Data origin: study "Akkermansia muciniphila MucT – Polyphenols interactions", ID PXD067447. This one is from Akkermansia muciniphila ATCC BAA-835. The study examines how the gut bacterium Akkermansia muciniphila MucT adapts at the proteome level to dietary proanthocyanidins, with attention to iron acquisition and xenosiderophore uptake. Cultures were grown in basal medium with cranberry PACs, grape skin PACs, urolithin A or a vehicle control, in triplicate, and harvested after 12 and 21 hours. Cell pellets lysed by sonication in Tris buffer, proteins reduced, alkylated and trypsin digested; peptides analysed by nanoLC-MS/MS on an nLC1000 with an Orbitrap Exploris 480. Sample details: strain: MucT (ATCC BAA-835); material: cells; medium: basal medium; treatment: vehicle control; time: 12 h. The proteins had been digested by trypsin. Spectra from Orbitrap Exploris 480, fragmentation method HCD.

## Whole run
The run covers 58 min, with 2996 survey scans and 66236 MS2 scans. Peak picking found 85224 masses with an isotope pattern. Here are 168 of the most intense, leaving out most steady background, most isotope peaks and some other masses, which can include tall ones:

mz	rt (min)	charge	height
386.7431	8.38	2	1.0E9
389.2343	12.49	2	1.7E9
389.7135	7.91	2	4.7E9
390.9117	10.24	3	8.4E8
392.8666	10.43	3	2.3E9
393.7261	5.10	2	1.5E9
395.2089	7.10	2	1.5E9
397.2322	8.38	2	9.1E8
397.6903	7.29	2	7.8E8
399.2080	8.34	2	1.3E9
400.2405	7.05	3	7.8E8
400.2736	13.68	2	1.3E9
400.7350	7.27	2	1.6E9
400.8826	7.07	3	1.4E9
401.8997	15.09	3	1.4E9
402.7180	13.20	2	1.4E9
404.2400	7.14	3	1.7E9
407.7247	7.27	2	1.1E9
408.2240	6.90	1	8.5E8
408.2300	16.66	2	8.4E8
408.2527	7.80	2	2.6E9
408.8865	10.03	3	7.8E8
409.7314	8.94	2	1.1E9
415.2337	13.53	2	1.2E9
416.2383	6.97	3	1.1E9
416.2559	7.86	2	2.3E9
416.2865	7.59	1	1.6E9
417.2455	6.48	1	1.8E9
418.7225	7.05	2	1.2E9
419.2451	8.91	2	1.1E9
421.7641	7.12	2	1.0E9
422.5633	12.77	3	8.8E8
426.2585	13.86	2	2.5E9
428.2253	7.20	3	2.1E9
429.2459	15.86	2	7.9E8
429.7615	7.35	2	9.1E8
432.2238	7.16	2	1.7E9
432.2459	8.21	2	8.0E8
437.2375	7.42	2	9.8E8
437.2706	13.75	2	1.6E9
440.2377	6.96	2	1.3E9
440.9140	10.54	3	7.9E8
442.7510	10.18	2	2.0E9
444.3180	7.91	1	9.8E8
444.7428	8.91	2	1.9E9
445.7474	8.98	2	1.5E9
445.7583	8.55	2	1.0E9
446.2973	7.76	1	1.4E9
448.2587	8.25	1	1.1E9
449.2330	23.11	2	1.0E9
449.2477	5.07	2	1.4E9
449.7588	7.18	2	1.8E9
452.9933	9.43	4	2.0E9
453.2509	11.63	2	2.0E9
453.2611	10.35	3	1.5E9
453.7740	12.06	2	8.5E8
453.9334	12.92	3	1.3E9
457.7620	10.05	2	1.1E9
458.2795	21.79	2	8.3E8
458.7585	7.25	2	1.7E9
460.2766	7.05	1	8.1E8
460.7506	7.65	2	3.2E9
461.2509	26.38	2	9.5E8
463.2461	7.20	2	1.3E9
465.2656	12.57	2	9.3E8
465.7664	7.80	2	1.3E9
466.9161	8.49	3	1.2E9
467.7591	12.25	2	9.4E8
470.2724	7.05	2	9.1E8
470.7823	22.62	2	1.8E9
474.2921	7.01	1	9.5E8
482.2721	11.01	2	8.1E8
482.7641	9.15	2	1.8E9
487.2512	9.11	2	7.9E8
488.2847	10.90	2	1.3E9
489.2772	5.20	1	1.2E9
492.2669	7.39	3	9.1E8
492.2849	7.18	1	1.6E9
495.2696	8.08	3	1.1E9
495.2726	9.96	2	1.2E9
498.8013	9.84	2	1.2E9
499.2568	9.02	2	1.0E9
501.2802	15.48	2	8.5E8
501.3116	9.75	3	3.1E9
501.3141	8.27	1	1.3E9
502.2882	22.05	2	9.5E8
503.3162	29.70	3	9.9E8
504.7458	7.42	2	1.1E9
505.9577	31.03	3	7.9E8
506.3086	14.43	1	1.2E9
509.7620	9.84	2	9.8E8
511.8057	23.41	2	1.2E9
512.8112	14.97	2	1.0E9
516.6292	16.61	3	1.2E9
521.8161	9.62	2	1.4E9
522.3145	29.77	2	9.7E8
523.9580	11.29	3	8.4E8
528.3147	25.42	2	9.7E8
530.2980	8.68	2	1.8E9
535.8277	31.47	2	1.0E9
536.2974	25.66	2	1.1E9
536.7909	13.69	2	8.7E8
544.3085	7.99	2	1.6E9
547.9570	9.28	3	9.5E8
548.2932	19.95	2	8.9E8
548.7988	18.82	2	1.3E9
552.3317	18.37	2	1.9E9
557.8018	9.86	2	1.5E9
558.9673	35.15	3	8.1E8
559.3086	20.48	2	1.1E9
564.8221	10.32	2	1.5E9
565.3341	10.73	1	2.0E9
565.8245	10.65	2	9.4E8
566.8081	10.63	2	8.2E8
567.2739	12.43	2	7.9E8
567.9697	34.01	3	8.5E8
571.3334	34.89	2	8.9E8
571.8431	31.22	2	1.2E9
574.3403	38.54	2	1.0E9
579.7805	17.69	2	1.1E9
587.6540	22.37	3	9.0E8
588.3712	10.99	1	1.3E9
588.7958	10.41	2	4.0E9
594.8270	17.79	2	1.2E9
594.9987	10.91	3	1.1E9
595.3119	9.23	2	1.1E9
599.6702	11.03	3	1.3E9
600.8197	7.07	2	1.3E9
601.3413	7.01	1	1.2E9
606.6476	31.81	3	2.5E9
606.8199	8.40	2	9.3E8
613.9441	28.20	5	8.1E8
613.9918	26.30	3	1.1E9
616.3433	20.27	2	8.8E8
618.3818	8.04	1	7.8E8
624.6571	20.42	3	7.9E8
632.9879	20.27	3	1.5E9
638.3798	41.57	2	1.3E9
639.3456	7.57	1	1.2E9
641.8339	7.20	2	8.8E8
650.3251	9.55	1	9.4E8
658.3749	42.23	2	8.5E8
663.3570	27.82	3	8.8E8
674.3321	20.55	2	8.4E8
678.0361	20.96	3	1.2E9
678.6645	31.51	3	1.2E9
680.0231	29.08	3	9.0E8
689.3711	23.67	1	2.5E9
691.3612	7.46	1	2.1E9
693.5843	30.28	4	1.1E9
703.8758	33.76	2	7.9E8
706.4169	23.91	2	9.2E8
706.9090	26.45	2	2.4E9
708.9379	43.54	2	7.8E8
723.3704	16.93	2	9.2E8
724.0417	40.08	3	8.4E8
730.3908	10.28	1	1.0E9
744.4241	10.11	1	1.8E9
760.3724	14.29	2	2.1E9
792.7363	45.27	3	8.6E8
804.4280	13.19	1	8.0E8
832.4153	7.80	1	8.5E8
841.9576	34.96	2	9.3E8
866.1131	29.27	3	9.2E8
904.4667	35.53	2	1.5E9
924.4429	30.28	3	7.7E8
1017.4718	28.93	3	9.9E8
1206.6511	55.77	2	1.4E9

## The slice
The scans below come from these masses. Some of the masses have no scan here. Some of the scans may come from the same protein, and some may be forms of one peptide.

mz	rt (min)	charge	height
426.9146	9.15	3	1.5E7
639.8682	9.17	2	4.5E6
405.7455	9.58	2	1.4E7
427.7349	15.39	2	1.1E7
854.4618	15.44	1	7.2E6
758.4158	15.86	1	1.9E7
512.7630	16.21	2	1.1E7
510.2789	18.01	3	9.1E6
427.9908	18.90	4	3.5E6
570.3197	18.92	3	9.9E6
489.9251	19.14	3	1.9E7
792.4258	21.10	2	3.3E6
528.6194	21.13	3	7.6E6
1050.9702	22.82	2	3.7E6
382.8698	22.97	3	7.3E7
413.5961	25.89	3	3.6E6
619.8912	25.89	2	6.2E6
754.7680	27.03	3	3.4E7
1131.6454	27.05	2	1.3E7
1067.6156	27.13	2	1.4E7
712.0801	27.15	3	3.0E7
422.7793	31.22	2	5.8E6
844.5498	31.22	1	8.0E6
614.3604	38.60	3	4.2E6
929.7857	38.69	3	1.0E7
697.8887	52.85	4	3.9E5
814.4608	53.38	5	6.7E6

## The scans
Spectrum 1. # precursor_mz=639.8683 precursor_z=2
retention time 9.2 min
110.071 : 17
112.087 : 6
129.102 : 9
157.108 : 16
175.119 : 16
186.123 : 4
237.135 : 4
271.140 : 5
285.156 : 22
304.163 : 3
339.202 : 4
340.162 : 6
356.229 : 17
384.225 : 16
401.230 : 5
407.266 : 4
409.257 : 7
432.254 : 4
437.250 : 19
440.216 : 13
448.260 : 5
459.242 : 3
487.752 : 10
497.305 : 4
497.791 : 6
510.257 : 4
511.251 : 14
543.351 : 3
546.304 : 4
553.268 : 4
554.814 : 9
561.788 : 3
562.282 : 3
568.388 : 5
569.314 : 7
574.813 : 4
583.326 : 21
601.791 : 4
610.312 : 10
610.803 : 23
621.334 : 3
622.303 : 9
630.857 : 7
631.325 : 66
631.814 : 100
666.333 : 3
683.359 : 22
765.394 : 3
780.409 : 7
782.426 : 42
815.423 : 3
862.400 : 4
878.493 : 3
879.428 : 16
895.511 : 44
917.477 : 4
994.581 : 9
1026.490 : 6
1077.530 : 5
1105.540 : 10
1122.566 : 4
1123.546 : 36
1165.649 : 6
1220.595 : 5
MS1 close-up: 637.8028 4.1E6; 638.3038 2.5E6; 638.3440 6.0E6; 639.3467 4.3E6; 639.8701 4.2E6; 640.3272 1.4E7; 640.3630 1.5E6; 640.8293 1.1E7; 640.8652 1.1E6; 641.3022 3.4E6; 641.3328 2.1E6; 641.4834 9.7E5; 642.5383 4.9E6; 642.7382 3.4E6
Labelled peaks:
  175.119 y(1) +R
  304.163 y(2) +E
  432.254 y(3) +K
  569.314 y(4) +H
  683.359 y(5) +N
  782.426 y(6) +V
  895.511 y(7) +I
  448.260 y(7)^2
  994.581 y(8) +V
  497.791 y(8)^2
  554.814 y(9)^2 +N
  1165.649 y(10) +G
  583.326 y(10)^2
  285.156 b(3) +IGN
  384.225 b(4) +V
  497.305 b(5) +I
  157.108 y(1)-H2O
  666.333 y(5)-NH3
  765.394 y(6)-NH3
  878.493 y(7)-NH3
  546.304 y(9)-NH3^2
  574.813 y(10)-NH3^2
  356.229 a(4)
  630.857 precursor-H2O^2
  271.140 internal GNV
  110.071 imm(H)
  112.087 imm(R-NH3)
Best candidate: IGNVIVNHKER (confidence 99%)
From: Uncharacterized protein (CXT95_07540, A0AAX0WJ80)
Likely interfering peptide: RPFPPGQHGMR, 2+, precursor 640.33. Ions: b(3) 401.230, y(8) 879.428, b(8) 917.477, y(9) 1026.490, b(10) 1105.540, y(10) 1123.546

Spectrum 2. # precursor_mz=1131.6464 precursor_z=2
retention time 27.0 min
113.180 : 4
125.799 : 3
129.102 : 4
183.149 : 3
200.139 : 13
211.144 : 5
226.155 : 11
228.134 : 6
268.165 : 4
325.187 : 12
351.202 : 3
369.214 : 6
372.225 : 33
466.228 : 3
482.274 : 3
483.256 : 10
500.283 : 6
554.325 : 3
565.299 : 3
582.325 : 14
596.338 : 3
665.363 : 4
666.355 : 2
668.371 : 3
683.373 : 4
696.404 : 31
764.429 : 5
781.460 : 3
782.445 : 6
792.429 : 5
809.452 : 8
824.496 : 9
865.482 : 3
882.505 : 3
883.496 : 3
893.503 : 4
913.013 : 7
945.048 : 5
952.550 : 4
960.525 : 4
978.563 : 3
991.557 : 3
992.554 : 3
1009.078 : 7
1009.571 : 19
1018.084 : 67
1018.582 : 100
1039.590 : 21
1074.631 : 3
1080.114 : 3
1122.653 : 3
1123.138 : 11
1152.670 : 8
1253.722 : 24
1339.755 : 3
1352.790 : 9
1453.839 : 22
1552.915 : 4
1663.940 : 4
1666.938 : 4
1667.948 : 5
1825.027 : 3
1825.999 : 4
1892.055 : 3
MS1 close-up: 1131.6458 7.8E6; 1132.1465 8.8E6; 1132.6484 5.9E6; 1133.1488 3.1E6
Labelled peaks:
  372.225 y(3) +PKQ
  500.283 y(4) +Q
  696.404 y(6) +PV
  824.496 y(7) +K
  952.550 y(8) +Q
  1039.590 y(9) +S
  1152.670 y(10) +I
  1253.722 y(11) +T
  1352.790 y(12) +V
  1453.839 y(13) +T
  1552.915 y(14) +V
  1666.938 y(15) +N
  1825.027 y(17) +GT
  913.013 y(17)^2
  1018.084 y(19)^2 +PL
  1074.631 y(20)^2 +L
  228.134 b(2) +NL
  325.187 b(3) +P
  596.338 b(6) +LGT
  809.452 b(8) +NV
  1009.571 b(10) +TV
  1663.940 b(16)
  482.274 y(4)-H2O
  483.256 y(4)-NH3
  582.325 y(5)-NH3
  1009.078 y(19)-H2O^2
  792.429 b(8)-NH3
  991.557 b(10)-H2O
  200.139 a(2)
  781.460 a(8)
  1123.138 precursor-NH3^2
  183.149 internal LP-CO
  211.144 internal LP
  226.155 internal KP
  268.165 internal PLG
  369.214 internal PLGT
  992.554 b(10)-H2O iso1
  1018.582 y(19)^2 iso1
  1667.948 y(15) iso1
Best candidate: NLPLGTNVTVTISQKPVQPKQ (confidence 99%)
From: Uncharacterized protein (CXT95_07540, A0AAX0WJ80)

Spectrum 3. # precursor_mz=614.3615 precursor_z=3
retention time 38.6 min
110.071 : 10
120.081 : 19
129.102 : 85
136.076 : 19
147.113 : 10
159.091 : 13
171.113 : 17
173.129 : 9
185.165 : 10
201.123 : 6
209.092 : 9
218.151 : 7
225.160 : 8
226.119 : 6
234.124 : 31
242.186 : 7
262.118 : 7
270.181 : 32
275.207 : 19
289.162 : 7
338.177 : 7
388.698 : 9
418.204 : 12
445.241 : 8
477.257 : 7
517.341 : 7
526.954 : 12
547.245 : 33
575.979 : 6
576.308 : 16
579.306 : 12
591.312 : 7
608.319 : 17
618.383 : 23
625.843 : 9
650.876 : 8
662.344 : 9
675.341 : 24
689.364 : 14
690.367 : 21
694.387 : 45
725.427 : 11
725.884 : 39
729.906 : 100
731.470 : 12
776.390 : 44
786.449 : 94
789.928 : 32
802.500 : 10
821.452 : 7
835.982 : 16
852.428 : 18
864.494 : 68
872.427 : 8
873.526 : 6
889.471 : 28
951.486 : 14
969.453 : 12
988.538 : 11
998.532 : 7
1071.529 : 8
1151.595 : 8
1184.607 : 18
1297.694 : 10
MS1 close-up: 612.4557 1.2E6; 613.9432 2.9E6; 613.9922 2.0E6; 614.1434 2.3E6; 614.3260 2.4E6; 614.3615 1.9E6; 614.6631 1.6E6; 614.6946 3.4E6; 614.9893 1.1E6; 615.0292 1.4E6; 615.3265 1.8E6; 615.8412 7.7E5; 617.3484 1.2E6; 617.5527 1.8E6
Labelled peaks:
  147.113 y(1) +K
  275.207 y(2) +K
  650.876 y(11)^2
  694.387 y(12)^2 +S
  729.906 y(13)^2 +A
  786.449 y(14)^2 +L
  835.982 y(15)^2 +V
  864.494 y(16)^2 +G
  171.113 b(2) +LG
  270.181 b(3) +V
  129.102 y(1)-H2O
  625.843 b(13)-NH3^2
  242.186 a(3)
  159.091 imm(W)
Best candidate: LGVLASADRELAAWIKK (confidence 99%)
From: Aminotransferase (Amuc_1749, B2UML1)
Likely interfering peptide: NFKAEVYVLTKEEGGR, 3+, precursor 613.99. Ions: b(2) 262.118, y(3) 289.162, y(4) 418.204, y(5) 547.245, y(6) 675.341, b(6) 689.364, y(7) 776.390, b(7) 852.428, y(8) 889.471, b(8) 951.486, y(9) 988.538

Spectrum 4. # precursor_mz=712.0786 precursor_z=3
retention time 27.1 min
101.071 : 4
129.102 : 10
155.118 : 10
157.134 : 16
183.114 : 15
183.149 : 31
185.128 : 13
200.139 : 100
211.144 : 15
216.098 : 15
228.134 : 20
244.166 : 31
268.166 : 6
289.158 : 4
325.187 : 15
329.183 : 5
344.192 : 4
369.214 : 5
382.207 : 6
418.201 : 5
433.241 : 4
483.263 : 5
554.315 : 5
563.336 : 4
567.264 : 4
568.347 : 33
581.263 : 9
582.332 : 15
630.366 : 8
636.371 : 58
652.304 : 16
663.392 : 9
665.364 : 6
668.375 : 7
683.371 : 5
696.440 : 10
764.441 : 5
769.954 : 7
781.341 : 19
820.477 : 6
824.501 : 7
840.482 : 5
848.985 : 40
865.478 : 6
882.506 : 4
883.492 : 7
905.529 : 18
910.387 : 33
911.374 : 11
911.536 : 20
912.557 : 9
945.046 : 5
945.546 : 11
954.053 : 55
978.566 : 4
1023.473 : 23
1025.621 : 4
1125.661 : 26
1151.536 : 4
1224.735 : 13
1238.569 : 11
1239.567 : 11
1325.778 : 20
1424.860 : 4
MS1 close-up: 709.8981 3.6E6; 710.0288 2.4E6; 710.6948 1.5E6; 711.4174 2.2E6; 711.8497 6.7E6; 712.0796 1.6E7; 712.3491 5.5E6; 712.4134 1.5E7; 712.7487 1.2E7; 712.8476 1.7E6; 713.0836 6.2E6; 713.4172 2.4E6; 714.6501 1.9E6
Compared with scan 2, this peptide measures about 128.06 Da lighter. Shared peaks include scan 2's b(2) and b(3). Shifted by that mass: scan 2's y(3) to 244.166 (y(2) here), y(6) to 568.347 (y(5) here), y(7) to 696.440 (y(6) here), y(8) to 824.501 (y(7) here), y(9) to 911.536 (y(8) here).
Labelled peaks:
  244.166 y(2) +PK
  568.347 y(5) +PVQ
  696.440 y(6) +K
  824.501 y(7) +Q
  911.536 y(8) +S
  1125.661 y(10) +TI
  563.336 y(10)^2
  1224.735 y(11) +V
  1325.778 y(12) +T
  663.392 y(12)^2
  1424.860 y(13) +V
  769.954 y(14)^2 +N
  820.477 y(15)^2 +T
  848.985 y(16)^2 +G
  905.529 y(17)^2 +L
  954.053 y(18)^2 +P
  636.371 y(18)^3
  228.134 b(2) +NL
  325.187 b(3) +P
  129.102 y(1)-H2O
  840.482 y(16)-NH3^2
  945.046 y(18)-H2O^2
  945.546 y(18)-NH3^2
  200.139 a(2)
  183.149 internal LP-CO
  211.144 internal LP
  216.098 internal TN
  268.166 internal PLG
  329.183 internal ISQ
  344.192 internal SQK
  369.214 internal PLGT
  101.071 imm(Q)
Best candidate: NLPLGTNVTVTISQKPVQPK (confidence 99%)
From: Uncharacterized protein (CXT95_07540, A0AAX0WJ80)
Likely interfering peptide: ALSQLEEAYENR, 2+, precursor 711.85. Ions: b(2) 185.128, y(5) 652.304, y(7) 910.387, y(8) 1023.473, y(9) 1151.536, y(10) 1238.569

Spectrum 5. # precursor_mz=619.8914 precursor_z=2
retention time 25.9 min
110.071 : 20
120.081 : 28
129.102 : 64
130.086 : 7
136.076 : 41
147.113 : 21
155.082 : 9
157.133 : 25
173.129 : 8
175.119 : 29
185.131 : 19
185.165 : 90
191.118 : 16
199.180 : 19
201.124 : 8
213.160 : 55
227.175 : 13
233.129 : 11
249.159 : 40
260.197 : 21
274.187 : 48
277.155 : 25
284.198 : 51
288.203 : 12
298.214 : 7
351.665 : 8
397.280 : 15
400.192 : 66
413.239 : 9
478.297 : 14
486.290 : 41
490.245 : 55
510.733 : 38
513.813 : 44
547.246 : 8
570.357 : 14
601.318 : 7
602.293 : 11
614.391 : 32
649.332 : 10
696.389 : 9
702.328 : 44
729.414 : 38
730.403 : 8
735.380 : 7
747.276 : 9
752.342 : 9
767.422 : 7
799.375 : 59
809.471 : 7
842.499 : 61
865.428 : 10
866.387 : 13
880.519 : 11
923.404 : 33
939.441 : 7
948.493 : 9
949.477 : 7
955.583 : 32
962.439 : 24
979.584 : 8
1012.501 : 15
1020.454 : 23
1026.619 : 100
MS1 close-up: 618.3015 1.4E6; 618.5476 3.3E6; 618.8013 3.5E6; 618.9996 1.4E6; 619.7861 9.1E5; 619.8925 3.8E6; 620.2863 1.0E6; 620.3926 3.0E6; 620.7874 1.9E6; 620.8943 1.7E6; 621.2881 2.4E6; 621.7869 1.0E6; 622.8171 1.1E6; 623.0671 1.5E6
Labelled peaks:
  147.113 y(1) +K
  260.197 y(2) +I
  486.290 y(4) +PE
  614.391 y(5) +K
  729.414 y(6) +D
  842.499 y(7) +L
  955.583 y(8) +L
  478.297 y(8)^2
  1026.619 y(9) +A
  513.813 y(9)^2
  570.357 y(10)^2 +I
  213.160 b(2) +VI
  284.198 b(3) +A
  397.280 b(4) +L
  979.584 b(9)
  129.102 y(1)-H2O
  130.086 y(1)-NH3
  413.239 y(7)-NH3^2
  185.165 a(2)
  199.180 internal LL-CO
  227.175 internal LL
  298.214 internal IAL
Best candidate: VIALLDKPEIK (confidence 99%)
From: Aminotransferase (Amuc_1749, B2UML1)

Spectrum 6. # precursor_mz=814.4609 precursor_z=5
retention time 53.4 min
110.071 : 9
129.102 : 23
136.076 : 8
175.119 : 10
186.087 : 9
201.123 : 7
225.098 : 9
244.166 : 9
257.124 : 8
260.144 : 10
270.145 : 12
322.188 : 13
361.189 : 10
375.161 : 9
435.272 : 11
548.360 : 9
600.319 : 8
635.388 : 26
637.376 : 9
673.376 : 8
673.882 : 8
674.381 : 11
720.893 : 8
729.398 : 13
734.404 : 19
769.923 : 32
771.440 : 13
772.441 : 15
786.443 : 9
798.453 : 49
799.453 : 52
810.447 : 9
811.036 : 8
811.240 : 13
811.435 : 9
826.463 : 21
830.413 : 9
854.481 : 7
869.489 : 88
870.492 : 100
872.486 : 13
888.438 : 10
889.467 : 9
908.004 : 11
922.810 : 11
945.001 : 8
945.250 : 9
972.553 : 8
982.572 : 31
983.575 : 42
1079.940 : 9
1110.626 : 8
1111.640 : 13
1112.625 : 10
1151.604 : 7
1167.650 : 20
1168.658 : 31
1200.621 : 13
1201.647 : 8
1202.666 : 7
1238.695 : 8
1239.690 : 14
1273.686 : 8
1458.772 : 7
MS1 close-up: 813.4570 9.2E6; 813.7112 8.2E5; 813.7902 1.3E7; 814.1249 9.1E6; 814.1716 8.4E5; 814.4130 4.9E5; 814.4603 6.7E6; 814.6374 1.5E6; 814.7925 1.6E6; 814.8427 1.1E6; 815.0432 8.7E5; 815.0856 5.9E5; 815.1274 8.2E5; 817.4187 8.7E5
Labelled peaks: none
Best candidate: unknown
A peptide near this m/z would explain some peaks: MKTPITVTVTGAAGQIAYSLLFR, 3+, precursor 813.45. Ions: y(1) 175.119, b(2) 260.144, y(2) 322.188, b(3) 361.189, y(3) 435.272, y(5) 635.388, b(7) 771.440, y(6) 798.453, y(7) 869.489, b(8) 872.486, y(8) 982.572, y(9) 1110.626, y(10) 1167.650, y(11) 1238.695

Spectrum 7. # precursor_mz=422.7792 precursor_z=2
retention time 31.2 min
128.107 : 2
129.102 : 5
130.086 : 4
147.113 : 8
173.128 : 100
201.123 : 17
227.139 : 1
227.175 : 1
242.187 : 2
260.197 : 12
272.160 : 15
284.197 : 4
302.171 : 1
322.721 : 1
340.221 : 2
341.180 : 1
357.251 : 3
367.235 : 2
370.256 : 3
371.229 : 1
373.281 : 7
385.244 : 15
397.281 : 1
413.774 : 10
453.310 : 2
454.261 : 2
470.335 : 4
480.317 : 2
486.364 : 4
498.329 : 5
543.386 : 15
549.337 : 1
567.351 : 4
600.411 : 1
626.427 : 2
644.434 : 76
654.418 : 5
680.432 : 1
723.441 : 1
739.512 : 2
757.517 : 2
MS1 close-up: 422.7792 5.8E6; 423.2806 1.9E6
Labelled peaks:
  147.113 y(1) +K
  260.197 y(2) +L
  373.281 y(3) +L
  486.364 y(4) +L
  543.386 y(5) +G
  644.434 y(6) +T
  322.721 y(6)^2
  757.517 y(7) +L
  201.123 b(2) +SL
  302.171 b(3) +T
  129.102 y(1)-H2O
  130.086 y(1)-NH3
  242.187 y(2)-H2O
  626.427 y(6)-H2O
  739.512 y(7)-H2O
  370.256 y(7)-H2O^2
  341.180 b(4)-H2O
  454.261 b(5)-H2O
  567.351 b(6)-H2O
  680.432 b(7)-H2O
  173.128 a(2)
  413.774 precursor-H2O^2
  227.175 internal LL
  272.160 internal LTG
  284.197 internal GLL
  385.244 internal LTGL
  397.281 internal GLLL
Best candidate: SLTGLLLK (confidence 99%)
From: Aminotransferase (Amuc_1749, B2UML1)

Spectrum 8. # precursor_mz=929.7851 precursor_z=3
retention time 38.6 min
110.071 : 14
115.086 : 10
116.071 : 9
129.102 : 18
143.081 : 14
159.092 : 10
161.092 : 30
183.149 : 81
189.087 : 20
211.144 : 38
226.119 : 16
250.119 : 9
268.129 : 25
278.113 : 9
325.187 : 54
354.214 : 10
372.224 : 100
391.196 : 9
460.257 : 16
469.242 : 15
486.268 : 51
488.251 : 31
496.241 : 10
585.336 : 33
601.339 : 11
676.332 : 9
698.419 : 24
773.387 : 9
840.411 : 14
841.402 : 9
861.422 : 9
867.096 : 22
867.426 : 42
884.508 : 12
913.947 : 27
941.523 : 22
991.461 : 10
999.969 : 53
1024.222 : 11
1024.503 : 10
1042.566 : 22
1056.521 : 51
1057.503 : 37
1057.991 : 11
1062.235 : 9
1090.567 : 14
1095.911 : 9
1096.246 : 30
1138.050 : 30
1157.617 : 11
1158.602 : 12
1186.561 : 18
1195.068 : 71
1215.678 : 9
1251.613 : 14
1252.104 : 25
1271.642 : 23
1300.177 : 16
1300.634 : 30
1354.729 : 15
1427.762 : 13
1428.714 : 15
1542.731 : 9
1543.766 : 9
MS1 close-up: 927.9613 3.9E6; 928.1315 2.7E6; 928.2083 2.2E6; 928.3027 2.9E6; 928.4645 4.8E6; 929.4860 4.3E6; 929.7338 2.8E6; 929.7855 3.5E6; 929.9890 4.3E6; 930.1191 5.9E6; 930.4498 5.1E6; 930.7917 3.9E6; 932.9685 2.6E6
Labelled peaks:
  372.224 y(3) +PQK
  486.268 y(4) +N
  585.336 y(5) +V
  698.419 y(6) +I
  884.508 y(7) +W
  941.523 y(8) +G
  1042.566 y(9) +T
  1271.642 y(11) +ND
  840.411 y(15)^2
  913.947 y(16)^2 +F
  999.969 y(18)^2 +GD
  1056.521 y(19)^2 +I
  1138.050 y(20)^2 +Y
  1195.068 y(21)^2 +N
  1251.613 y(22)^2 +I
  867.096 y(23)^3 +P
  189.087 b(2) +TS
  676.332 b(6)
  129.102 y(1)-H2O
  354.214 y(3)-H2O
  469.242 y(4)-NH3
  991.461 y(18)-NH3^2
  1186.561 y(21)-NH3^2
  268.129 b(3)-H2O
  496.241 b(5)-NH3
  161.092 a(2)
  183.149 internal PI-CO
  211.144 internal PI
  226.119 internal PQ
  250.119 internal NY-CO
  278.113 internal NY
  325.187 internal PIN
  391.196 internal INY
  488.251 internal PINY
  601.339 internal PINYI
  110.071 imm(H)
  159.092 imm(W)
  867.426 y(23)^3 iso1
  1252.104 y(22)^2 iso1
Best candidate: TSPINYIGDFHDGVNDTGWIVNPQK (confidence 99%)
From: Uncharacterized protein (CXT95_07540, A0AAX0WJ80)

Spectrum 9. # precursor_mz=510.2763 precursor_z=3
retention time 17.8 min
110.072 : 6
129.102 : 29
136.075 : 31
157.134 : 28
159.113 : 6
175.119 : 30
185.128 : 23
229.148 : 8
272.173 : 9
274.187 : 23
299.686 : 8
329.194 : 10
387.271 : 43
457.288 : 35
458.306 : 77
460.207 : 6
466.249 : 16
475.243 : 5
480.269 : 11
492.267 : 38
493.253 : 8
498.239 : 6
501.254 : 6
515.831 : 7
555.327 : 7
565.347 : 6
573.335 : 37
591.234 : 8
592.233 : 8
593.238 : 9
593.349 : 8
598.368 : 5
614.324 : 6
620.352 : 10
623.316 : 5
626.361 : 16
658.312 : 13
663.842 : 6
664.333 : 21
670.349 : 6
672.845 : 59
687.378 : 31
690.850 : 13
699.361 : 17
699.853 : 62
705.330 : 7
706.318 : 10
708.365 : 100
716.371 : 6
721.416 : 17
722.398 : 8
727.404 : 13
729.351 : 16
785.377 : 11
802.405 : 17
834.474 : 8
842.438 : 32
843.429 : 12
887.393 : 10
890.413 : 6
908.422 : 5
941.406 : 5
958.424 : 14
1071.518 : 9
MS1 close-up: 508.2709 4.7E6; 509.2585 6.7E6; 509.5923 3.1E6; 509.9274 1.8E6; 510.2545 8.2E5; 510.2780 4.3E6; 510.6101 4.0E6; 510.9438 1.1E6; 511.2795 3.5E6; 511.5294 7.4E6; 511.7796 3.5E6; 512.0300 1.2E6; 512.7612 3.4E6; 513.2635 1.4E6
Labelled peaks:
  175.119 y(1) +R
  274.187 y(2) +V
  387.271 y(3) +L
  458.306 y(4) +A
  573.335 y(5) +D
  687.378 y(6) +N
  802.405 y(7) +D
  623.316 y(11)^2
  672.845 y(12)^2 +V
  708.365 y(13)^2 +A
  185.128 b(2) +IA
  555.327 b(5) +VRD
  626.361 b(6) +A
  727.404 b(7) +T
  842.438 b(8) +D
  670.349 y(6)-NH3
  785.377 y(7)-NH3
  663.842 y(12)-H2O^2
  664.333 y(12)-NH3^2
  699.361 y(13)-H2O^2
  699.853 y(13)-NH3^2
  157.134 a(2)
  598.368 a(6)
Best candidate: IAVRDATDNDALVR (confidence 99%)
From: Aminotransferase (Amuc_1749, B2UML1)

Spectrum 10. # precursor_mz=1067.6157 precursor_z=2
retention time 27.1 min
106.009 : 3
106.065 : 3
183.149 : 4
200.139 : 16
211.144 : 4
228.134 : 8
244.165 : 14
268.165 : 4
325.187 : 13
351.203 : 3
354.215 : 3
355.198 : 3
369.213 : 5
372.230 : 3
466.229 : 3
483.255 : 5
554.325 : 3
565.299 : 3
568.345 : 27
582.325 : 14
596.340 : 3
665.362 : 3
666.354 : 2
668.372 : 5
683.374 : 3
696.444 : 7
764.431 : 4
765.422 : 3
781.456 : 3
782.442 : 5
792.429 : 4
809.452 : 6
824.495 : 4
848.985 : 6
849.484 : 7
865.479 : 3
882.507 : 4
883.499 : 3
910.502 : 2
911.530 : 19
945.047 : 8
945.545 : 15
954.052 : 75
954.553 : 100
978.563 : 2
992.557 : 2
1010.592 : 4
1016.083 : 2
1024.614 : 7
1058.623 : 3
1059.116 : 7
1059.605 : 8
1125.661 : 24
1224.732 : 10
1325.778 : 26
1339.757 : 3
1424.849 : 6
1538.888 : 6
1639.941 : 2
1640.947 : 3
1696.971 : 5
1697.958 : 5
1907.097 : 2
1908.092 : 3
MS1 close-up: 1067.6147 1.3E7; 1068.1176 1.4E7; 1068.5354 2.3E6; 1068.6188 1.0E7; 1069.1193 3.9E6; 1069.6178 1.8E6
The same neutral mass as scan 4, at another charge and at about the same time. Shared peaks include scan 4's y(7), y(8), y(10), y(11), y(12), y(13), y(16)^2 and y(18)^2.
Labelled peaks:
  244.165 y(2) +PK
  568.345 y(5) +PVQ
  696.444 y(6) +K
  824.495 y(7) +Q
  911.530 y(8) +S
  1024.614 y(9) +I
  1125.661 y(10) +T
  1224.732 y(11) +V
  1325.778 y(12) +T
  1424.849 y(13) +V
  1538.888 y(14) +N
  1639.941 y(15) +T
  1696.971 y(16) +G
  848.985 y(16)^2
  1907.097 y(18) +PL
  954.052 y(18)^2
  1010.592 y(19)^2 +L
  228.134 b(2) +NL
  325.187 b(3) +P
  596.340 b(6) +LGT
  809.452 b(8) +NV
  910.502 b(9) +T
  354.215 y(3)-H2O
  355.198 y(3)-NH3
  554.325 y(10)-H2O^2
  945.047 y(18)-H2O^2
  945.545 y(18)-NH3^2
  792.429 b(8)-NH3
  200.139 a(2)
  781.456 a(8)
  882.507 a(9)
  183.149 internal LP-CO
  211.144 internal LP
  268.165 internal PLG
  369.213 internal PLGT
  483.255 internal PLGTN
  582.325 internal PLGTNV
  849.484 y(16)^2 iso1
  954.553 y(18)^2 iso1
  1640.947 y(15) iso1
  1908.092 y(18) iso1
Best candidate: NLPLGTNVTVTISQKPVQPK (confidence 99%)
From: Uncharacterized protein (CXT95_07540, A0AAX0WJ80)

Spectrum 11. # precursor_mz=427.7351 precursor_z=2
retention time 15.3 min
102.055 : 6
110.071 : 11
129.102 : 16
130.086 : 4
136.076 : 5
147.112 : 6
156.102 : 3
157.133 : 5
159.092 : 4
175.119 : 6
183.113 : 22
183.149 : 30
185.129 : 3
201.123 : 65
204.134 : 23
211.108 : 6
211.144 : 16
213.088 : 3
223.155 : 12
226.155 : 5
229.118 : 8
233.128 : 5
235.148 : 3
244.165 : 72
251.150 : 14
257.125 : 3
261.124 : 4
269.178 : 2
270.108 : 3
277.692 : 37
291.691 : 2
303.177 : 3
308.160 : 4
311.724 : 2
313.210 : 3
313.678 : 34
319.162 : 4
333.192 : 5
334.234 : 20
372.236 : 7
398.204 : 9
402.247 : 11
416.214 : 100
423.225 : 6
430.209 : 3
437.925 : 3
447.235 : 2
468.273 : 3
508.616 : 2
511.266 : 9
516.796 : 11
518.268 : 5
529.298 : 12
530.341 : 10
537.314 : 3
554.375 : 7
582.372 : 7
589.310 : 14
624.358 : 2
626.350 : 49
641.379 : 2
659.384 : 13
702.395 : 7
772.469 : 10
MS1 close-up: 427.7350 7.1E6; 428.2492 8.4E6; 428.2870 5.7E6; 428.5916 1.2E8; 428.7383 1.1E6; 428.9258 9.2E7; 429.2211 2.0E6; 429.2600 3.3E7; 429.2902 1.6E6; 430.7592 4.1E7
Labelled peaks:
  147.112 y(1) +K
  204.134 y(2) +G
  319.162 y(3) +D
  416.214 y(4) +P
  529.298 y(5) +L
  626.350 y(6) +P
  313.678 y(6)^2
  229.118 b(2) +EV
  129.102 y(1)-H2O
  130.086 y(1)-NH3
  398.204 y(4)-H2O
  211.108 b(2)-H2O
  308.160 b(3)-H2O
  102.055 a(1)
  201.123 a(2)
  183.149 internal PL-CO
  211.144 internal PL
  213.088 internal PD
  270.108 internal PDG
  423.225 internal PLPD
Best candidate: EVPLPDGK (confidence 99%)
From: Uncharacterized protein (CXT95_07540, A0AAX0WJ80)
Likely interfering peptide: HLPYIEKVQR, 3+, precursor 428.25. Ions: y(1) 175.119, b(2) 251.150, y(2) 303.177, y(3) 402.247, b(4) 511.266, y(4) 530.341, y(5) 659.384, y(6) 772.469

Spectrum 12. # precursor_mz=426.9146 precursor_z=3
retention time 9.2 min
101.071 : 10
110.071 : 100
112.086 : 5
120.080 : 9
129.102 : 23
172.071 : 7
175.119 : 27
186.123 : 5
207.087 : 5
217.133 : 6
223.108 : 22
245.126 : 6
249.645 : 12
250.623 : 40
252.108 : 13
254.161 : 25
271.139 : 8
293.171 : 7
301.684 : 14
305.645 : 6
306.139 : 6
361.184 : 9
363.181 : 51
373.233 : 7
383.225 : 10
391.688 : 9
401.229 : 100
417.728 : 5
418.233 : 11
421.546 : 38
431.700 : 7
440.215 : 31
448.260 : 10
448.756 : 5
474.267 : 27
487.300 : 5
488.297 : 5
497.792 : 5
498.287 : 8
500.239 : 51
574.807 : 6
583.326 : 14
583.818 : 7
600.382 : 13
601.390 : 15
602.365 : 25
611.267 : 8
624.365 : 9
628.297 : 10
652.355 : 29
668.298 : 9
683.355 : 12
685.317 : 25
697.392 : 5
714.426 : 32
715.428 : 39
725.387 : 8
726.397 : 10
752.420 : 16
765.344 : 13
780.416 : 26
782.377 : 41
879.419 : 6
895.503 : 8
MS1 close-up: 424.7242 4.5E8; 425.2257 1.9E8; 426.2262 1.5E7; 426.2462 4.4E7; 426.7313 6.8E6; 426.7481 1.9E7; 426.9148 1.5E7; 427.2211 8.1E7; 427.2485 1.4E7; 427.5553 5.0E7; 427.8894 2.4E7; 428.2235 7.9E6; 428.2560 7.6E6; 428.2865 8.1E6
Same neutral mass as scan 1, in a different charge state and at about the same time. The peaks in common include that scan's y(1), y(5), y(7), y(7)^2, y(8)^2 and y(10)^2.
Labelled peaks:
  175.119 y(1) +R
  683.355 y(5)
  895.503 y(7) +IV
  448.260 y(7)^2
  497.792 y(8)^2 +V
  583.326 y(10)^2 +GN
  488.297 b(9)^2
  574.807 y(10)-NH3^2
  110.071 imm(H)
  112.086 imm(R-NH3)
Best candidate: IGNVIVNHKER (confidence 99%)
From: Uncharacterized protein (CXT95_07540, A0AAX0WJ80)
Likely interfering peptide: RPFPPGQHGMR, 3+, precursor 427.22. Ions: b(2) 254.161, y(3) 363.181, b(3) 401.229, y(4) 500.239, y(5) 628.297, b(6) 652.355, y(6) 685.317, b(7) 780.416, y(7) 782.377, y(8) 879.419

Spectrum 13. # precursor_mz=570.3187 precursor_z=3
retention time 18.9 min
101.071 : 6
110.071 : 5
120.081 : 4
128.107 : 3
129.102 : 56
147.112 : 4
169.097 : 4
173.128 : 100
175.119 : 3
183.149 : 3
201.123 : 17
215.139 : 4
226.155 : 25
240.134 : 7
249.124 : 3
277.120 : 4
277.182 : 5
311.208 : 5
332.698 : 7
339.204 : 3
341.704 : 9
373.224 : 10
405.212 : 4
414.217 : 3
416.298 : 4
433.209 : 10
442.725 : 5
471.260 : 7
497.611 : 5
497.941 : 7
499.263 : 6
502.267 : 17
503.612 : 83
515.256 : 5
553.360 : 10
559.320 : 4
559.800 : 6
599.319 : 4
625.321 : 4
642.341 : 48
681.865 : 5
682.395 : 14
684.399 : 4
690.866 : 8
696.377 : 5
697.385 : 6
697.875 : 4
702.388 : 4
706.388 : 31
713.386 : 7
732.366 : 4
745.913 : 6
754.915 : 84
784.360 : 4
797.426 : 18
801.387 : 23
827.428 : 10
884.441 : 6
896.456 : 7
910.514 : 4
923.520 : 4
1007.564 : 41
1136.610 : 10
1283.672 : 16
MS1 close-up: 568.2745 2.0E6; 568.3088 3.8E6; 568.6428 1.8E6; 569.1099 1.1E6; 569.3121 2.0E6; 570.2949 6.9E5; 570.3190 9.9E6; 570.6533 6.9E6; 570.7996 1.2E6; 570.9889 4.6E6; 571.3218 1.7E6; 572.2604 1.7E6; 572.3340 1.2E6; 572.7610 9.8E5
Labelled peaks:
  147.112 y(1) +K
  416.298 y(3) +RI
  553.360 y(4) +H
  277.182 y(4)^2
  682.395 y(5) +E
  341.704 y(5)^2
  797.426 y(6) +D
  910.514 y(7) +L
  1007.564 y(8) +P
  1136.610 y(9) +E
  1283.672 y(10) +F
  642.341 y(10)^2
  706.388 y(11)^2 +K
  471.260 y(11)^3
  754.915 y(12)^2 +P
  503.612 y(12)^3
  201.123 b(2) +TV
  702.388 b(6)
  129.102 y(1)-H2O
  332.698 y(5)-H2O^2
  559.800 y(9)-H2O^2
  697.385 y(11)-H2O^2
  697.875 y(11)-NH3^2
  745.913 y(12)-H2O^2
  173.128 a(2)
  226.155 internal PK
  249.124 internal FE-CO
  277.120 internal FE
  373.224 internal PKF
  405.212 internal KFE
  502.267 internal PKFE
  599.319 internal PKFEP
  110.071 imm(H)
  120.081 imm(F)
Best candidate: TVPKFEPLDEHRIK (confidence 99%)
From: Uncharacterized protein (CXT95_07540, A0AAX0WJ80)

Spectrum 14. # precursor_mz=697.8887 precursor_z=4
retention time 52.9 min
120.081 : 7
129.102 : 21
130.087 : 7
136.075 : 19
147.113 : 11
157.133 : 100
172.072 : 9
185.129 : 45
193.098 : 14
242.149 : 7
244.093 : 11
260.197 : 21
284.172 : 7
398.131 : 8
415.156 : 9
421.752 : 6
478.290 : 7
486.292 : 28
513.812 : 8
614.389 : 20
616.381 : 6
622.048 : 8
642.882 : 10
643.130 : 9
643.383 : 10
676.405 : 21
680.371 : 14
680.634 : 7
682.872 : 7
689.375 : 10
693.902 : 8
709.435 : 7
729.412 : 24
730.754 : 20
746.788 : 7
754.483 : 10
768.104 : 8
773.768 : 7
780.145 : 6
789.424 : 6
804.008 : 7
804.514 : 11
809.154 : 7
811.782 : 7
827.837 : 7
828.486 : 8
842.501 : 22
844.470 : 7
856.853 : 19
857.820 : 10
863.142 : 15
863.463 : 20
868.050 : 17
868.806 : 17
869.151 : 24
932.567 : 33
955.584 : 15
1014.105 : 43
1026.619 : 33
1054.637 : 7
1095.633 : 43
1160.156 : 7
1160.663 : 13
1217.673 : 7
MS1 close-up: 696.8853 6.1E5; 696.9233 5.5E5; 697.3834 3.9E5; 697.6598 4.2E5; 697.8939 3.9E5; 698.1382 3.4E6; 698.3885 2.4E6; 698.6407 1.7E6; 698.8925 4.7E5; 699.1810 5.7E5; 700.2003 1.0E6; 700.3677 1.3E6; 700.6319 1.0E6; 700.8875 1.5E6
Against scan 5, the neutral mass is about 1549.76 Da heavier. The peaks in common include that scan's y(4), y(5), y(6), y(7), y(8), y(8)^2, y(9) and y(9)^2.
Labelled peaks:
  147.113 y(1) +K
  260.197 y(2) +I
  486.292 y(4) +PE
  614.389 y(5) +K
  729.412 y(6) +D
  842.501 y(7) +L
  421.752 y(7)^2
  955.584 y(8) +L
  478.290 y(8)^2
  1026.619 y(9) +A
  513.812 y(9)^2
  754.483 y(13)^2
  804.008 y(14)^2 +V
  868.050 y(15)^2 +Q
  932.567 y(16)^2 +E
  622.048 y(16)^3
  1014.105 y(17)^2 +Y
  676.405 y(17)^3
  1095.633 y(18)^2 +Y
  730.754 y(18)^3
  1160.156 y(19)^2 +E
  773.768 y(19)^3
  811.782 y(20)^3 +N
  868.806 y(22)^3 +GN
  185.129 b(2) +AL
  242.149 b(3) +G
  129.102 y(1)-H2O
  130.087 y(1)-NH3
  157.133 a(2)
  172.072 internal GN
  244.093 internal NE
  415.156 internal GNNE
  136.075 imm(Y)
  804.514 y(14)^2 iso1
  1160.663 y(19)^2 iso1
Best candidate: ALGNNEYYEQVLRVIALLDKPEIK (confidence 99%)
From: Aminotransferase (Amuc_1749, B2UML1)

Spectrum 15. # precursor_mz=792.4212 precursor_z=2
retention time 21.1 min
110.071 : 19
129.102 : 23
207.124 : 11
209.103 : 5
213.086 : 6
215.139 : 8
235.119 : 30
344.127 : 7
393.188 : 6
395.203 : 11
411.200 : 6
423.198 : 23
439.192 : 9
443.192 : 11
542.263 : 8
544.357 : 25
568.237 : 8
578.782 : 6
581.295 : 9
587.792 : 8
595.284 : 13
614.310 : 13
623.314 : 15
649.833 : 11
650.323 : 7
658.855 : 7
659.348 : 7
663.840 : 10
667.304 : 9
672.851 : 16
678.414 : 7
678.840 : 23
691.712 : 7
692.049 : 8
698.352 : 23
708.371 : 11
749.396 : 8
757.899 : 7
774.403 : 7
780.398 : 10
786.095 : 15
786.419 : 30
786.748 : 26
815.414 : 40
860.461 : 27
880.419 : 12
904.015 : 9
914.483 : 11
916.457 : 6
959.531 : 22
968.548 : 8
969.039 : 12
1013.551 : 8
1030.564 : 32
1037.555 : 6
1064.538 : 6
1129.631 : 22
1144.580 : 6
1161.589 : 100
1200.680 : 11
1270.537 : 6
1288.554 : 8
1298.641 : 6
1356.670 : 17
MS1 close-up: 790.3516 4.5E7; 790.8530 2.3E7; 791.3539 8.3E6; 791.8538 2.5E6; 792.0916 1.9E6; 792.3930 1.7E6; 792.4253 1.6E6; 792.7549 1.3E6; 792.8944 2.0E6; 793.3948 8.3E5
Labelled peaks:
  815.414 y(7)
  914.483 y(8) +V
  1356.670 y(12)
  678.840 y(12)^2
  1013.551 b(9)
  110.071 imm(H)
Best candidate: VKPDMVVPFHTASR (confidence 90%)
From: Aminotransferase (Amuc_1749, B2UML1)

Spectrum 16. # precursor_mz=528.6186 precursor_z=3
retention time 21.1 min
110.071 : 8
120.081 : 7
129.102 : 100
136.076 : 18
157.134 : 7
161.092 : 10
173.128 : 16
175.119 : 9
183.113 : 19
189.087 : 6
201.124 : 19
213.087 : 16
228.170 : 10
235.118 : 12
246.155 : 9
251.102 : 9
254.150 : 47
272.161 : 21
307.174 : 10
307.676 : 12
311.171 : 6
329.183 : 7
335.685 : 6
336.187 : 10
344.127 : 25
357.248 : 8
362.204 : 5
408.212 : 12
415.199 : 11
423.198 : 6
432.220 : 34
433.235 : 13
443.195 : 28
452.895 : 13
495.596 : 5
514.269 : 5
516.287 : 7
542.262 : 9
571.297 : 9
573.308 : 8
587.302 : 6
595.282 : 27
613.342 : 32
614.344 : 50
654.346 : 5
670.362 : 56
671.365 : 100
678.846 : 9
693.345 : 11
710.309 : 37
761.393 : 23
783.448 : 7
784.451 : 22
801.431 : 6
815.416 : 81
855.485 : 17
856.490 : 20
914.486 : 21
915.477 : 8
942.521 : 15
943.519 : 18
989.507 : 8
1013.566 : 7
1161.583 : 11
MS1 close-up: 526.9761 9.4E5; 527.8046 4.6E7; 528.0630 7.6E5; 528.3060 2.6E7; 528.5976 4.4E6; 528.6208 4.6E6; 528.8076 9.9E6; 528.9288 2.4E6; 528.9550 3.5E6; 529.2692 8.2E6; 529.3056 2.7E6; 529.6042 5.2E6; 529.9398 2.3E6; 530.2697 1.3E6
Same neutral mass as scan 15, at another charge and at about the same time. The peaks in common include scan 15's b(9), y(7), y(8) and y(12)^2.
Labelled peaks:
  175.119 y(1) +R
  815.416 y(7)
  408.212 y(7)^2
  914.486 y(8) +V
  678.846 y(12)^2
  452.895 y(12)^3
  495.596 y(13)^3 +K
  228.170 b(2) +VK
  571.297 b(5) +PDM
  670.362 b(6) +V
  335.685 b(6)^2
  1013.566 b(9) +VPF
  110.071 imm(H)
  120.081 imm(F)
Best candidate: VKPDMVVPFHTASR (confidence 90%)
From: Aminotransferase (Amuc_1749, B2UML1)
Likely interfering peptide: LSALGPGGLNR, 2+, precursor 527.80. Ions: b(2) 201.124, b(3) 272.161, y(5) 516.287, y(6) 613.342, y(8) 783.448

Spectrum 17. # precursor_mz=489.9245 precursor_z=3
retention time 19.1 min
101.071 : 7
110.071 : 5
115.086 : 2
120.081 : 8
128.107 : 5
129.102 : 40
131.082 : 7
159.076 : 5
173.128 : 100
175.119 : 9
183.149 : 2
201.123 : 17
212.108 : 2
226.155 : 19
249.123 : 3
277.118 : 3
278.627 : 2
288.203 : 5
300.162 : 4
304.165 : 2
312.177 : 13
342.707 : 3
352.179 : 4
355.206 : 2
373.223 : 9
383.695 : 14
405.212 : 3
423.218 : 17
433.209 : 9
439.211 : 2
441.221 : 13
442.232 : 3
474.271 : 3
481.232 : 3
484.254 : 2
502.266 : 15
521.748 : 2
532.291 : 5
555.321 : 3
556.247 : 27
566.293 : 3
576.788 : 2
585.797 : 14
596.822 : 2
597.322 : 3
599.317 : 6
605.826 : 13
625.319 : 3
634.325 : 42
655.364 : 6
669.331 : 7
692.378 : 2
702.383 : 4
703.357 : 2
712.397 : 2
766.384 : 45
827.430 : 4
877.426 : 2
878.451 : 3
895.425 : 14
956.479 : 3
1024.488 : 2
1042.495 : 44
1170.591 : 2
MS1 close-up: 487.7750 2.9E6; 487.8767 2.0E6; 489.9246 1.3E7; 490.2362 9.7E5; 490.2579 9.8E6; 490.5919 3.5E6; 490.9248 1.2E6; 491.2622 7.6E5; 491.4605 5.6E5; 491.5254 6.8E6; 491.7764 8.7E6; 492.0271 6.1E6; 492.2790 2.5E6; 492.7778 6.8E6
Relative to scan 13, the neutral mass is about 241.18 Da lighter. The peaks in common include scan 13's b(2) and b(6). Moved by the same mass: that scan's y(3) to 175.119 (y(1) here), y(4) to 312.177 (y(2) here), y(5) to 441.221 (y(3) here), y(6) to 556.247 (y(4) here), y(7) to 669.331 (y(5) here).
Labelled peaks:
  175.119 y(1) +R
  312.177 y(2) +H
  441.221 y(3) +E
  556.247 y(4) +D
  278.627 y(4)^2
  669.331 y(5) +L
  766.384 y(6) +P
  383.695 y(6)^2
  895.425 y(7) +E
  1042.495 y(8) +F
  521.748 y(8)^2
  1170.591 y(9) +K
  585.797 y(9)^2
  634.325 y(10)^2 +P
  423.218 y(10)^3
  201.123 b(2) +TV
  702.383 b(6)
  212.108 y(3)-H2O^2
  439.211 y(7)-H2O^2
  1024.488 y(8)-H2O
  576.788 y(9)-H2O^2
  625.319 y(10)-H2O^2
  173.128 a(2)
  484.254 precursor-NH3^3
  226.155 internal PK
  249.123 internal FE-CO
  277.118 internal FE
  373.223 internal PKF
  405.212 internal KFE
  502.266 internal PKFE
  599.317 internal PKFEP
  712.397 internal PKFEPL
  110.071 imm(H)
  120.081 imm(F)
Best candidate: TVPKFEPLDEHR (confidence 99%)
From: Uncharacterized protein (CXT95_07540, A0AAX0WJ80)

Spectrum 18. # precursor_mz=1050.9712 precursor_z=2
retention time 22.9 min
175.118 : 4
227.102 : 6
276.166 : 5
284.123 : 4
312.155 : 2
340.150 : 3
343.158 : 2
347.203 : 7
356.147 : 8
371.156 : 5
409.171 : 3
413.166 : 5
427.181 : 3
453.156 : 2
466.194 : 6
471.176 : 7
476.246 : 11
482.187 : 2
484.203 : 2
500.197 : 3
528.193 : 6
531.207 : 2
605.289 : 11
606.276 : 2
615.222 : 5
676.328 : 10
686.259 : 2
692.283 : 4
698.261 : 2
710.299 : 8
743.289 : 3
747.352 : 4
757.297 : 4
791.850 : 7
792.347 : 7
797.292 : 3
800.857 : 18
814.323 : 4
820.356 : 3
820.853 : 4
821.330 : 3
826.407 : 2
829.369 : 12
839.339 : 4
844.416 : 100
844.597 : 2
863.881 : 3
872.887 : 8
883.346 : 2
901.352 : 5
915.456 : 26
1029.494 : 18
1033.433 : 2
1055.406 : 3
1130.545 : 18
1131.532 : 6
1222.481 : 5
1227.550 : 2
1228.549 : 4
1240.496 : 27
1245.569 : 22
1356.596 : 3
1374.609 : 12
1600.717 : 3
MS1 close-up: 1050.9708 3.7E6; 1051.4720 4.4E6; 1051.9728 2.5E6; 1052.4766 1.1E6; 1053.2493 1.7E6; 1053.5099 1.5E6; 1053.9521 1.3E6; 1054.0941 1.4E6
Labelled peaks:
  175.118 y(1) +R
  276.166 y(2) +T
  347.203 y(3) +A
  476.246 y(4) +E
  605.289 y(5) +E
  676.328 y(6) +A
  844.416 y(8) +PA
  915.456 y(9) +A
  1029.494 y(10) +N
  1130.545 y(11) +T
  1245.569 y(12) +D
  1374.609 y(13) +E
  1600.717 y(15) +PE
  800.857 y(15)^2
  829.369 y(16)^2 +G
  872.887 y(17)^2 +S
  826.407 y(8)-H2O
  1227.550 y(12)-H2O
  1228.549 y(12)-NH3
  1356.596 y(13)-H2O
  791.850 y(15)-H2O^2
  792.347 y(15)-NH3^2
  820.356 y(16)-H2O^2
  820.853 y(16)-NH3^2
  863.881 y(17)-H2O^2
  340.150 b(3)-NH3
  427.181 b(4)-NH3
  484.203 b(5)-NH3
  710.299 b(7)-NH3
  839.339 b(8)-NH3
  1055.406 b(10)-NH3
  1240.496 b(12)-NH3
  227.102 internal PE
  284.123 internal GPE
  356.147 internal PEE
  371.156 internal SGPE
  413.166 internal GPEE
  686.259 internal PEEDTN
Best candidate: QDISGPEEDTNAPAAEEATR (confidence 99%)
From: Uncharacterized protein (CXT95_07540, A0AAX0WJ80)

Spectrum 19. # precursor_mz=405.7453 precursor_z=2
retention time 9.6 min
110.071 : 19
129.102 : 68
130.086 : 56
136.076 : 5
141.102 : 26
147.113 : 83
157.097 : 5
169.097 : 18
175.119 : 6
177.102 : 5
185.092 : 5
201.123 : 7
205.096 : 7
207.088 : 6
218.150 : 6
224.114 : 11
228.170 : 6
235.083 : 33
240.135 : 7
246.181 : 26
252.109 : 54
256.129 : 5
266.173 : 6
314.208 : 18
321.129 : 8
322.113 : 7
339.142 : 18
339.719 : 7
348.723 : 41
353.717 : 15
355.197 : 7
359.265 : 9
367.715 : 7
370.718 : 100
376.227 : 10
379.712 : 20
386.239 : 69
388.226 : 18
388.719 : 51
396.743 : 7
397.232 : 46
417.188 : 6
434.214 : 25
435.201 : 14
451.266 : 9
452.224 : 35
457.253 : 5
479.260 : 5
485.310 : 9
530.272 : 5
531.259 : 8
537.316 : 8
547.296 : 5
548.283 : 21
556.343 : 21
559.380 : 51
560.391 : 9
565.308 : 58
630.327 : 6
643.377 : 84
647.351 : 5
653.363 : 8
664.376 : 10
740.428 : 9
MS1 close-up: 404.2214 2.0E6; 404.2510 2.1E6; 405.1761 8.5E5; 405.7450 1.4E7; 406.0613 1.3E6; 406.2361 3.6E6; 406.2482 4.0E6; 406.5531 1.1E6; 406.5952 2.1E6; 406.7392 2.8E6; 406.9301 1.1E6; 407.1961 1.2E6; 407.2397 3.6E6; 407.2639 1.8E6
Labelled peaks:
  147.113 y(1) +K
  246.181 y(2) +V
  359.265 y(3) +L
  559.380 y(5) +SI
  348.723 y(6)^2 +H
  252.109 b(2) +NH
  339.142 b(3) +S
  452.224 b(4) +I
  565.308 b(5) +L
  664.376 b(6) +V
  129.102 y(1)-H2O
  130.086 y(1)-NH3
  228.170 y(2)-H2O
  339.719 y(6)-H2O^2
  235.083 b(2)-NH3
  321.129 b(3)-H2O
  322.113 b(3)-NH3
  434.214 b(4)-H2O
  435.201 b(4)-NH3
  547.296 b(5)-H2O
  548.283 b(5)-NH3
  647.351 b(6)-NH3
  224.114 a(2)
  537.316 a(5)
  396.743 precursor-H2O^2
  397.232 precursor-NH3^2
  201.123 internal SI
  314.208 internal SIL
  451.266 internal HSIL
  110.071 imm(H)
Best candidate: NHSILVK (confidence 99%)
From: Aminotransferase (Amuc_1749, B2UML1)

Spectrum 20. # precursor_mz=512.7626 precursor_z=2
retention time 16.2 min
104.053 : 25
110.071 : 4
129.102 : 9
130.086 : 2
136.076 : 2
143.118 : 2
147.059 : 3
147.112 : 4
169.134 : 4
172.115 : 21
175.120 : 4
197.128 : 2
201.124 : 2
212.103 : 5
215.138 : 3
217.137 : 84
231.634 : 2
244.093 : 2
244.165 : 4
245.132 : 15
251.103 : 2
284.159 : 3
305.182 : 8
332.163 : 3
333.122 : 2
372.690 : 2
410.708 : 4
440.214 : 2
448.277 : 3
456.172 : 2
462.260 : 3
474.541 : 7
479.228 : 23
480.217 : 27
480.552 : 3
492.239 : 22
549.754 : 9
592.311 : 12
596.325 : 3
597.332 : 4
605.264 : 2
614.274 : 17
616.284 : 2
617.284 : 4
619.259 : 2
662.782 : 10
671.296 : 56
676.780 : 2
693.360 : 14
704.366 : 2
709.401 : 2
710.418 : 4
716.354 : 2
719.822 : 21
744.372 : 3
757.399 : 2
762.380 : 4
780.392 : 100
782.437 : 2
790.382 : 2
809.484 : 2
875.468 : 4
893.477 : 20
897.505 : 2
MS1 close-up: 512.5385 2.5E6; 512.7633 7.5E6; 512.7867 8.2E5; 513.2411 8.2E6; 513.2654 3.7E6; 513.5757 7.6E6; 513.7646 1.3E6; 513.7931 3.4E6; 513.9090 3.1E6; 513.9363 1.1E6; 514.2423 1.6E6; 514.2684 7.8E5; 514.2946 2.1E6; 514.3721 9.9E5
Labelled peaks: none
Best candidate: none found

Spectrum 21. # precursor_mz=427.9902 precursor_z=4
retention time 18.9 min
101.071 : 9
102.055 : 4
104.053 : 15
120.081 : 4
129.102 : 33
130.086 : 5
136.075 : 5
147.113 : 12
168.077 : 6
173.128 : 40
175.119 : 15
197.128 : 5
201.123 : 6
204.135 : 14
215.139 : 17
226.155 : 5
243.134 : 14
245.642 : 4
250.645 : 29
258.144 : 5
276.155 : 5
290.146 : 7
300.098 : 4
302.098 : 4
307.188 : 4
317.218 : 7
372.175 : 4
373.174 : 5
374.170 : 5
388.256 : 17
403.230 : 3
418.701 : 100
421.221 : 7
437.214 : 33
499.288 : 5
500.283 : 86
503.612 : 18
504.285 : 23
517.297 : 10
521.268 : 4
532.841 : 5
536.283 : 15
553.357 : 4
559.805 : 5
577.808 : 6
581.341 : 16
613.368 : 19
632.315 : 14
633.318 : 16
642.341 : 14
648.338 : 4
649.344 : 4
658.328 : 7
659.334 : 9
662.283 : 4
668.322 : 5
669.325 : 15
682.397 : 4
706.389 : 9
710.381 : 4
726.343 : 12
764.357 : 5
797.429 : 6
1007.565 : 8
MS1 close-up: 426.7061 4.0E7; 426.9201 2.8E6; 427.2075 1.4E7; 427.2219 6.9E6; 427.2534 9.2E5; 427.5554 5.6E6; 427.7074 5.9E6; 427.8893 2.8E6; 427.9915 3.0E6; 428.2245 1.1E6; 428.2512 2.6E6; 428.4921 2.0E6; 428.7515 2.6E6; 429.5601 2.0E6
The same neutral mass as scan 13, in a different charge state and at about the same time. The peaks in common include that scan's y(1), y(4), y(5), y(6), y(8), y(10)^2, y(11)^2 and y(12)^3.
Labelled peaks:
  147.113 y(1) +K
  553.357 y(4) +HRI
  682.397 y(5) +E
  797.429 y(6) +D
  1007.565 y(8) +PL
  504.285 y(8)^2
  642.341 y(10)^2 +FE
  706.389 y(11)^2 +K
  503.612 y(12)^3 +P
  201.123 b(2) +TV
  129.102 y(1)-H2O
  130.086 y(1)-NH3
  559.805 y(9)-H2O^2
  173.128 a(2)
  102.055 imm(E)
  120.081 imm(F)
Best candidate: TVPKFEPLDEHRIK (confidence 99%)
From: Uncharacterized protein (CXT95_07540, A0AAX0WJ80)
Likely interfering peptide: YRTPNMEALGK, 3+, precursor 427.22. Ions: y(2) 204.135, y(3) 317.218, y(4) 388.256, b(3) 421.221, y(5) 517.297, b(5) 632.315, y(6) 648.338

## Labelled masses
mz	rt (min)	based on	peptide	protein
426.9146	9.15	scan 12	IGNVIVNHKER	Uncharacterized protein (A0AAX0WJ80)
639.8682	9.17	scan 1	IGNVIVNHKER	Uncharacterized protein (A0AAX0WJ80)
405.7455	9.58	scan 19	NHSILVK	Aminotransferase (B2UML1)
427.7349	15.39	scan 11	EVPLPDGK	Uncharacterized protein (A0AAX0WJ80)
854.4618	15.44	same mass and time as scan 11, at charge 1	EVPLPDGK	Uncharacterized protein (A0AAX0WJ80)
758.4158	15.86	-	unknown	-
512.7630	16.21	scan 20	unknown	-
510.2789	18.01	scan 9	IAVRDATDNDALVR	Aminotransferase (B2UML1)
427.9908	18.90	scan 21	TVPKFEPLDEHRIK	Uncharacterized protein (A0AAX0WJ80)
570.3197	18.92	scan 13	TVPKFEPLDEHRIK	Uncharacterized protein (A0AAX0WJ80)
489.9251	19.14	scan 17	TVPKFEPLDEHR	Uncharacterized protein (A0AAX0WJ80)
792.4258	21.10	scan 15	VKPDMVVPFHTASR	Aminotransferase (B2UML1)
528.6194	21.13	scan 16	VKPDMVVPFHTASR	Aminotransferase (B2UML1)
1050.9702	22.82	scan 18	QDISGPEEDTNAPAAEEATR	Uncharacterized protein (A0AAX0WJ80)
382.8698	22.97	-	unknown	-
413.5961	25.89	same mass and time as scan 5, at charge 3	VIALLDKPEIK	Aminotransferase (B2UML1)
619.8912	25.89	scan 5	VIALLDKPEIK	Aminotransferase (B2UML1)
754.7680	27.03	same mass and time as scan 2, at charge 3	NLPLGTNVTVTISQKPVQPKQ	Uncharacterized protein (A0AAX0WJ80)
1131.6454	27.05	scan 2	NLPLGTNVTVTISQKPVQPKQ	Uncharacterized protein (A0AAX0WJ80)
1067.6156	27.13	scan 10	NLPLGTNVTVTISQKPVQPK	Uncharacterized protein (A0AAX0WJ80)
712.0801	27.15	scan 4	NLPLGTNVTVTISQKPVQPK	Uncharacterized protein (A0AAX0WJ80)
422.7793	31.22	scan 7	SLTGLLLK	Aminotransferase (B2UML1)
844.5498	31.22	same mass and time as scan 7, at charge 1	SLTGLLLK	Aminotransferase (B2UML1)
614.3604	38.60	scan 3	LGVLASADRELAAWIKK	Aminotransferase (B2UML1)
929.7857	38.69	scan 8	TSPINYIGDFHDGVNDTGWIVNPQK	Uncharacterized protein (A0AAX0WJ80)
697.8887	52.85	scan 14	ALGNNEYYEQVLRVIALLDKPEIK	Aminotransferase (B2UML1)
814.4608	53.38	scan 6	unknown	-

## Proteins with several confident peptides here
- Scans 1, 2, 4, 8, 10, 11, 12, 13, 17, 18 and 21: 8 peptides of Uncharacterized protein (CXT95_07540, A0AAX0WJ80). These scans cover residues 38-90 and 234-279 of its 279 residues.
- Scans 3, 5, 7, 9, 14, 15, 16 and 19: 7 peptides of Aminotransferase (Amuc_1749, B2UML1). These scans cover residues 197-220, 357-370, 470-486, 557-571 and 587-600 of its 630 residues.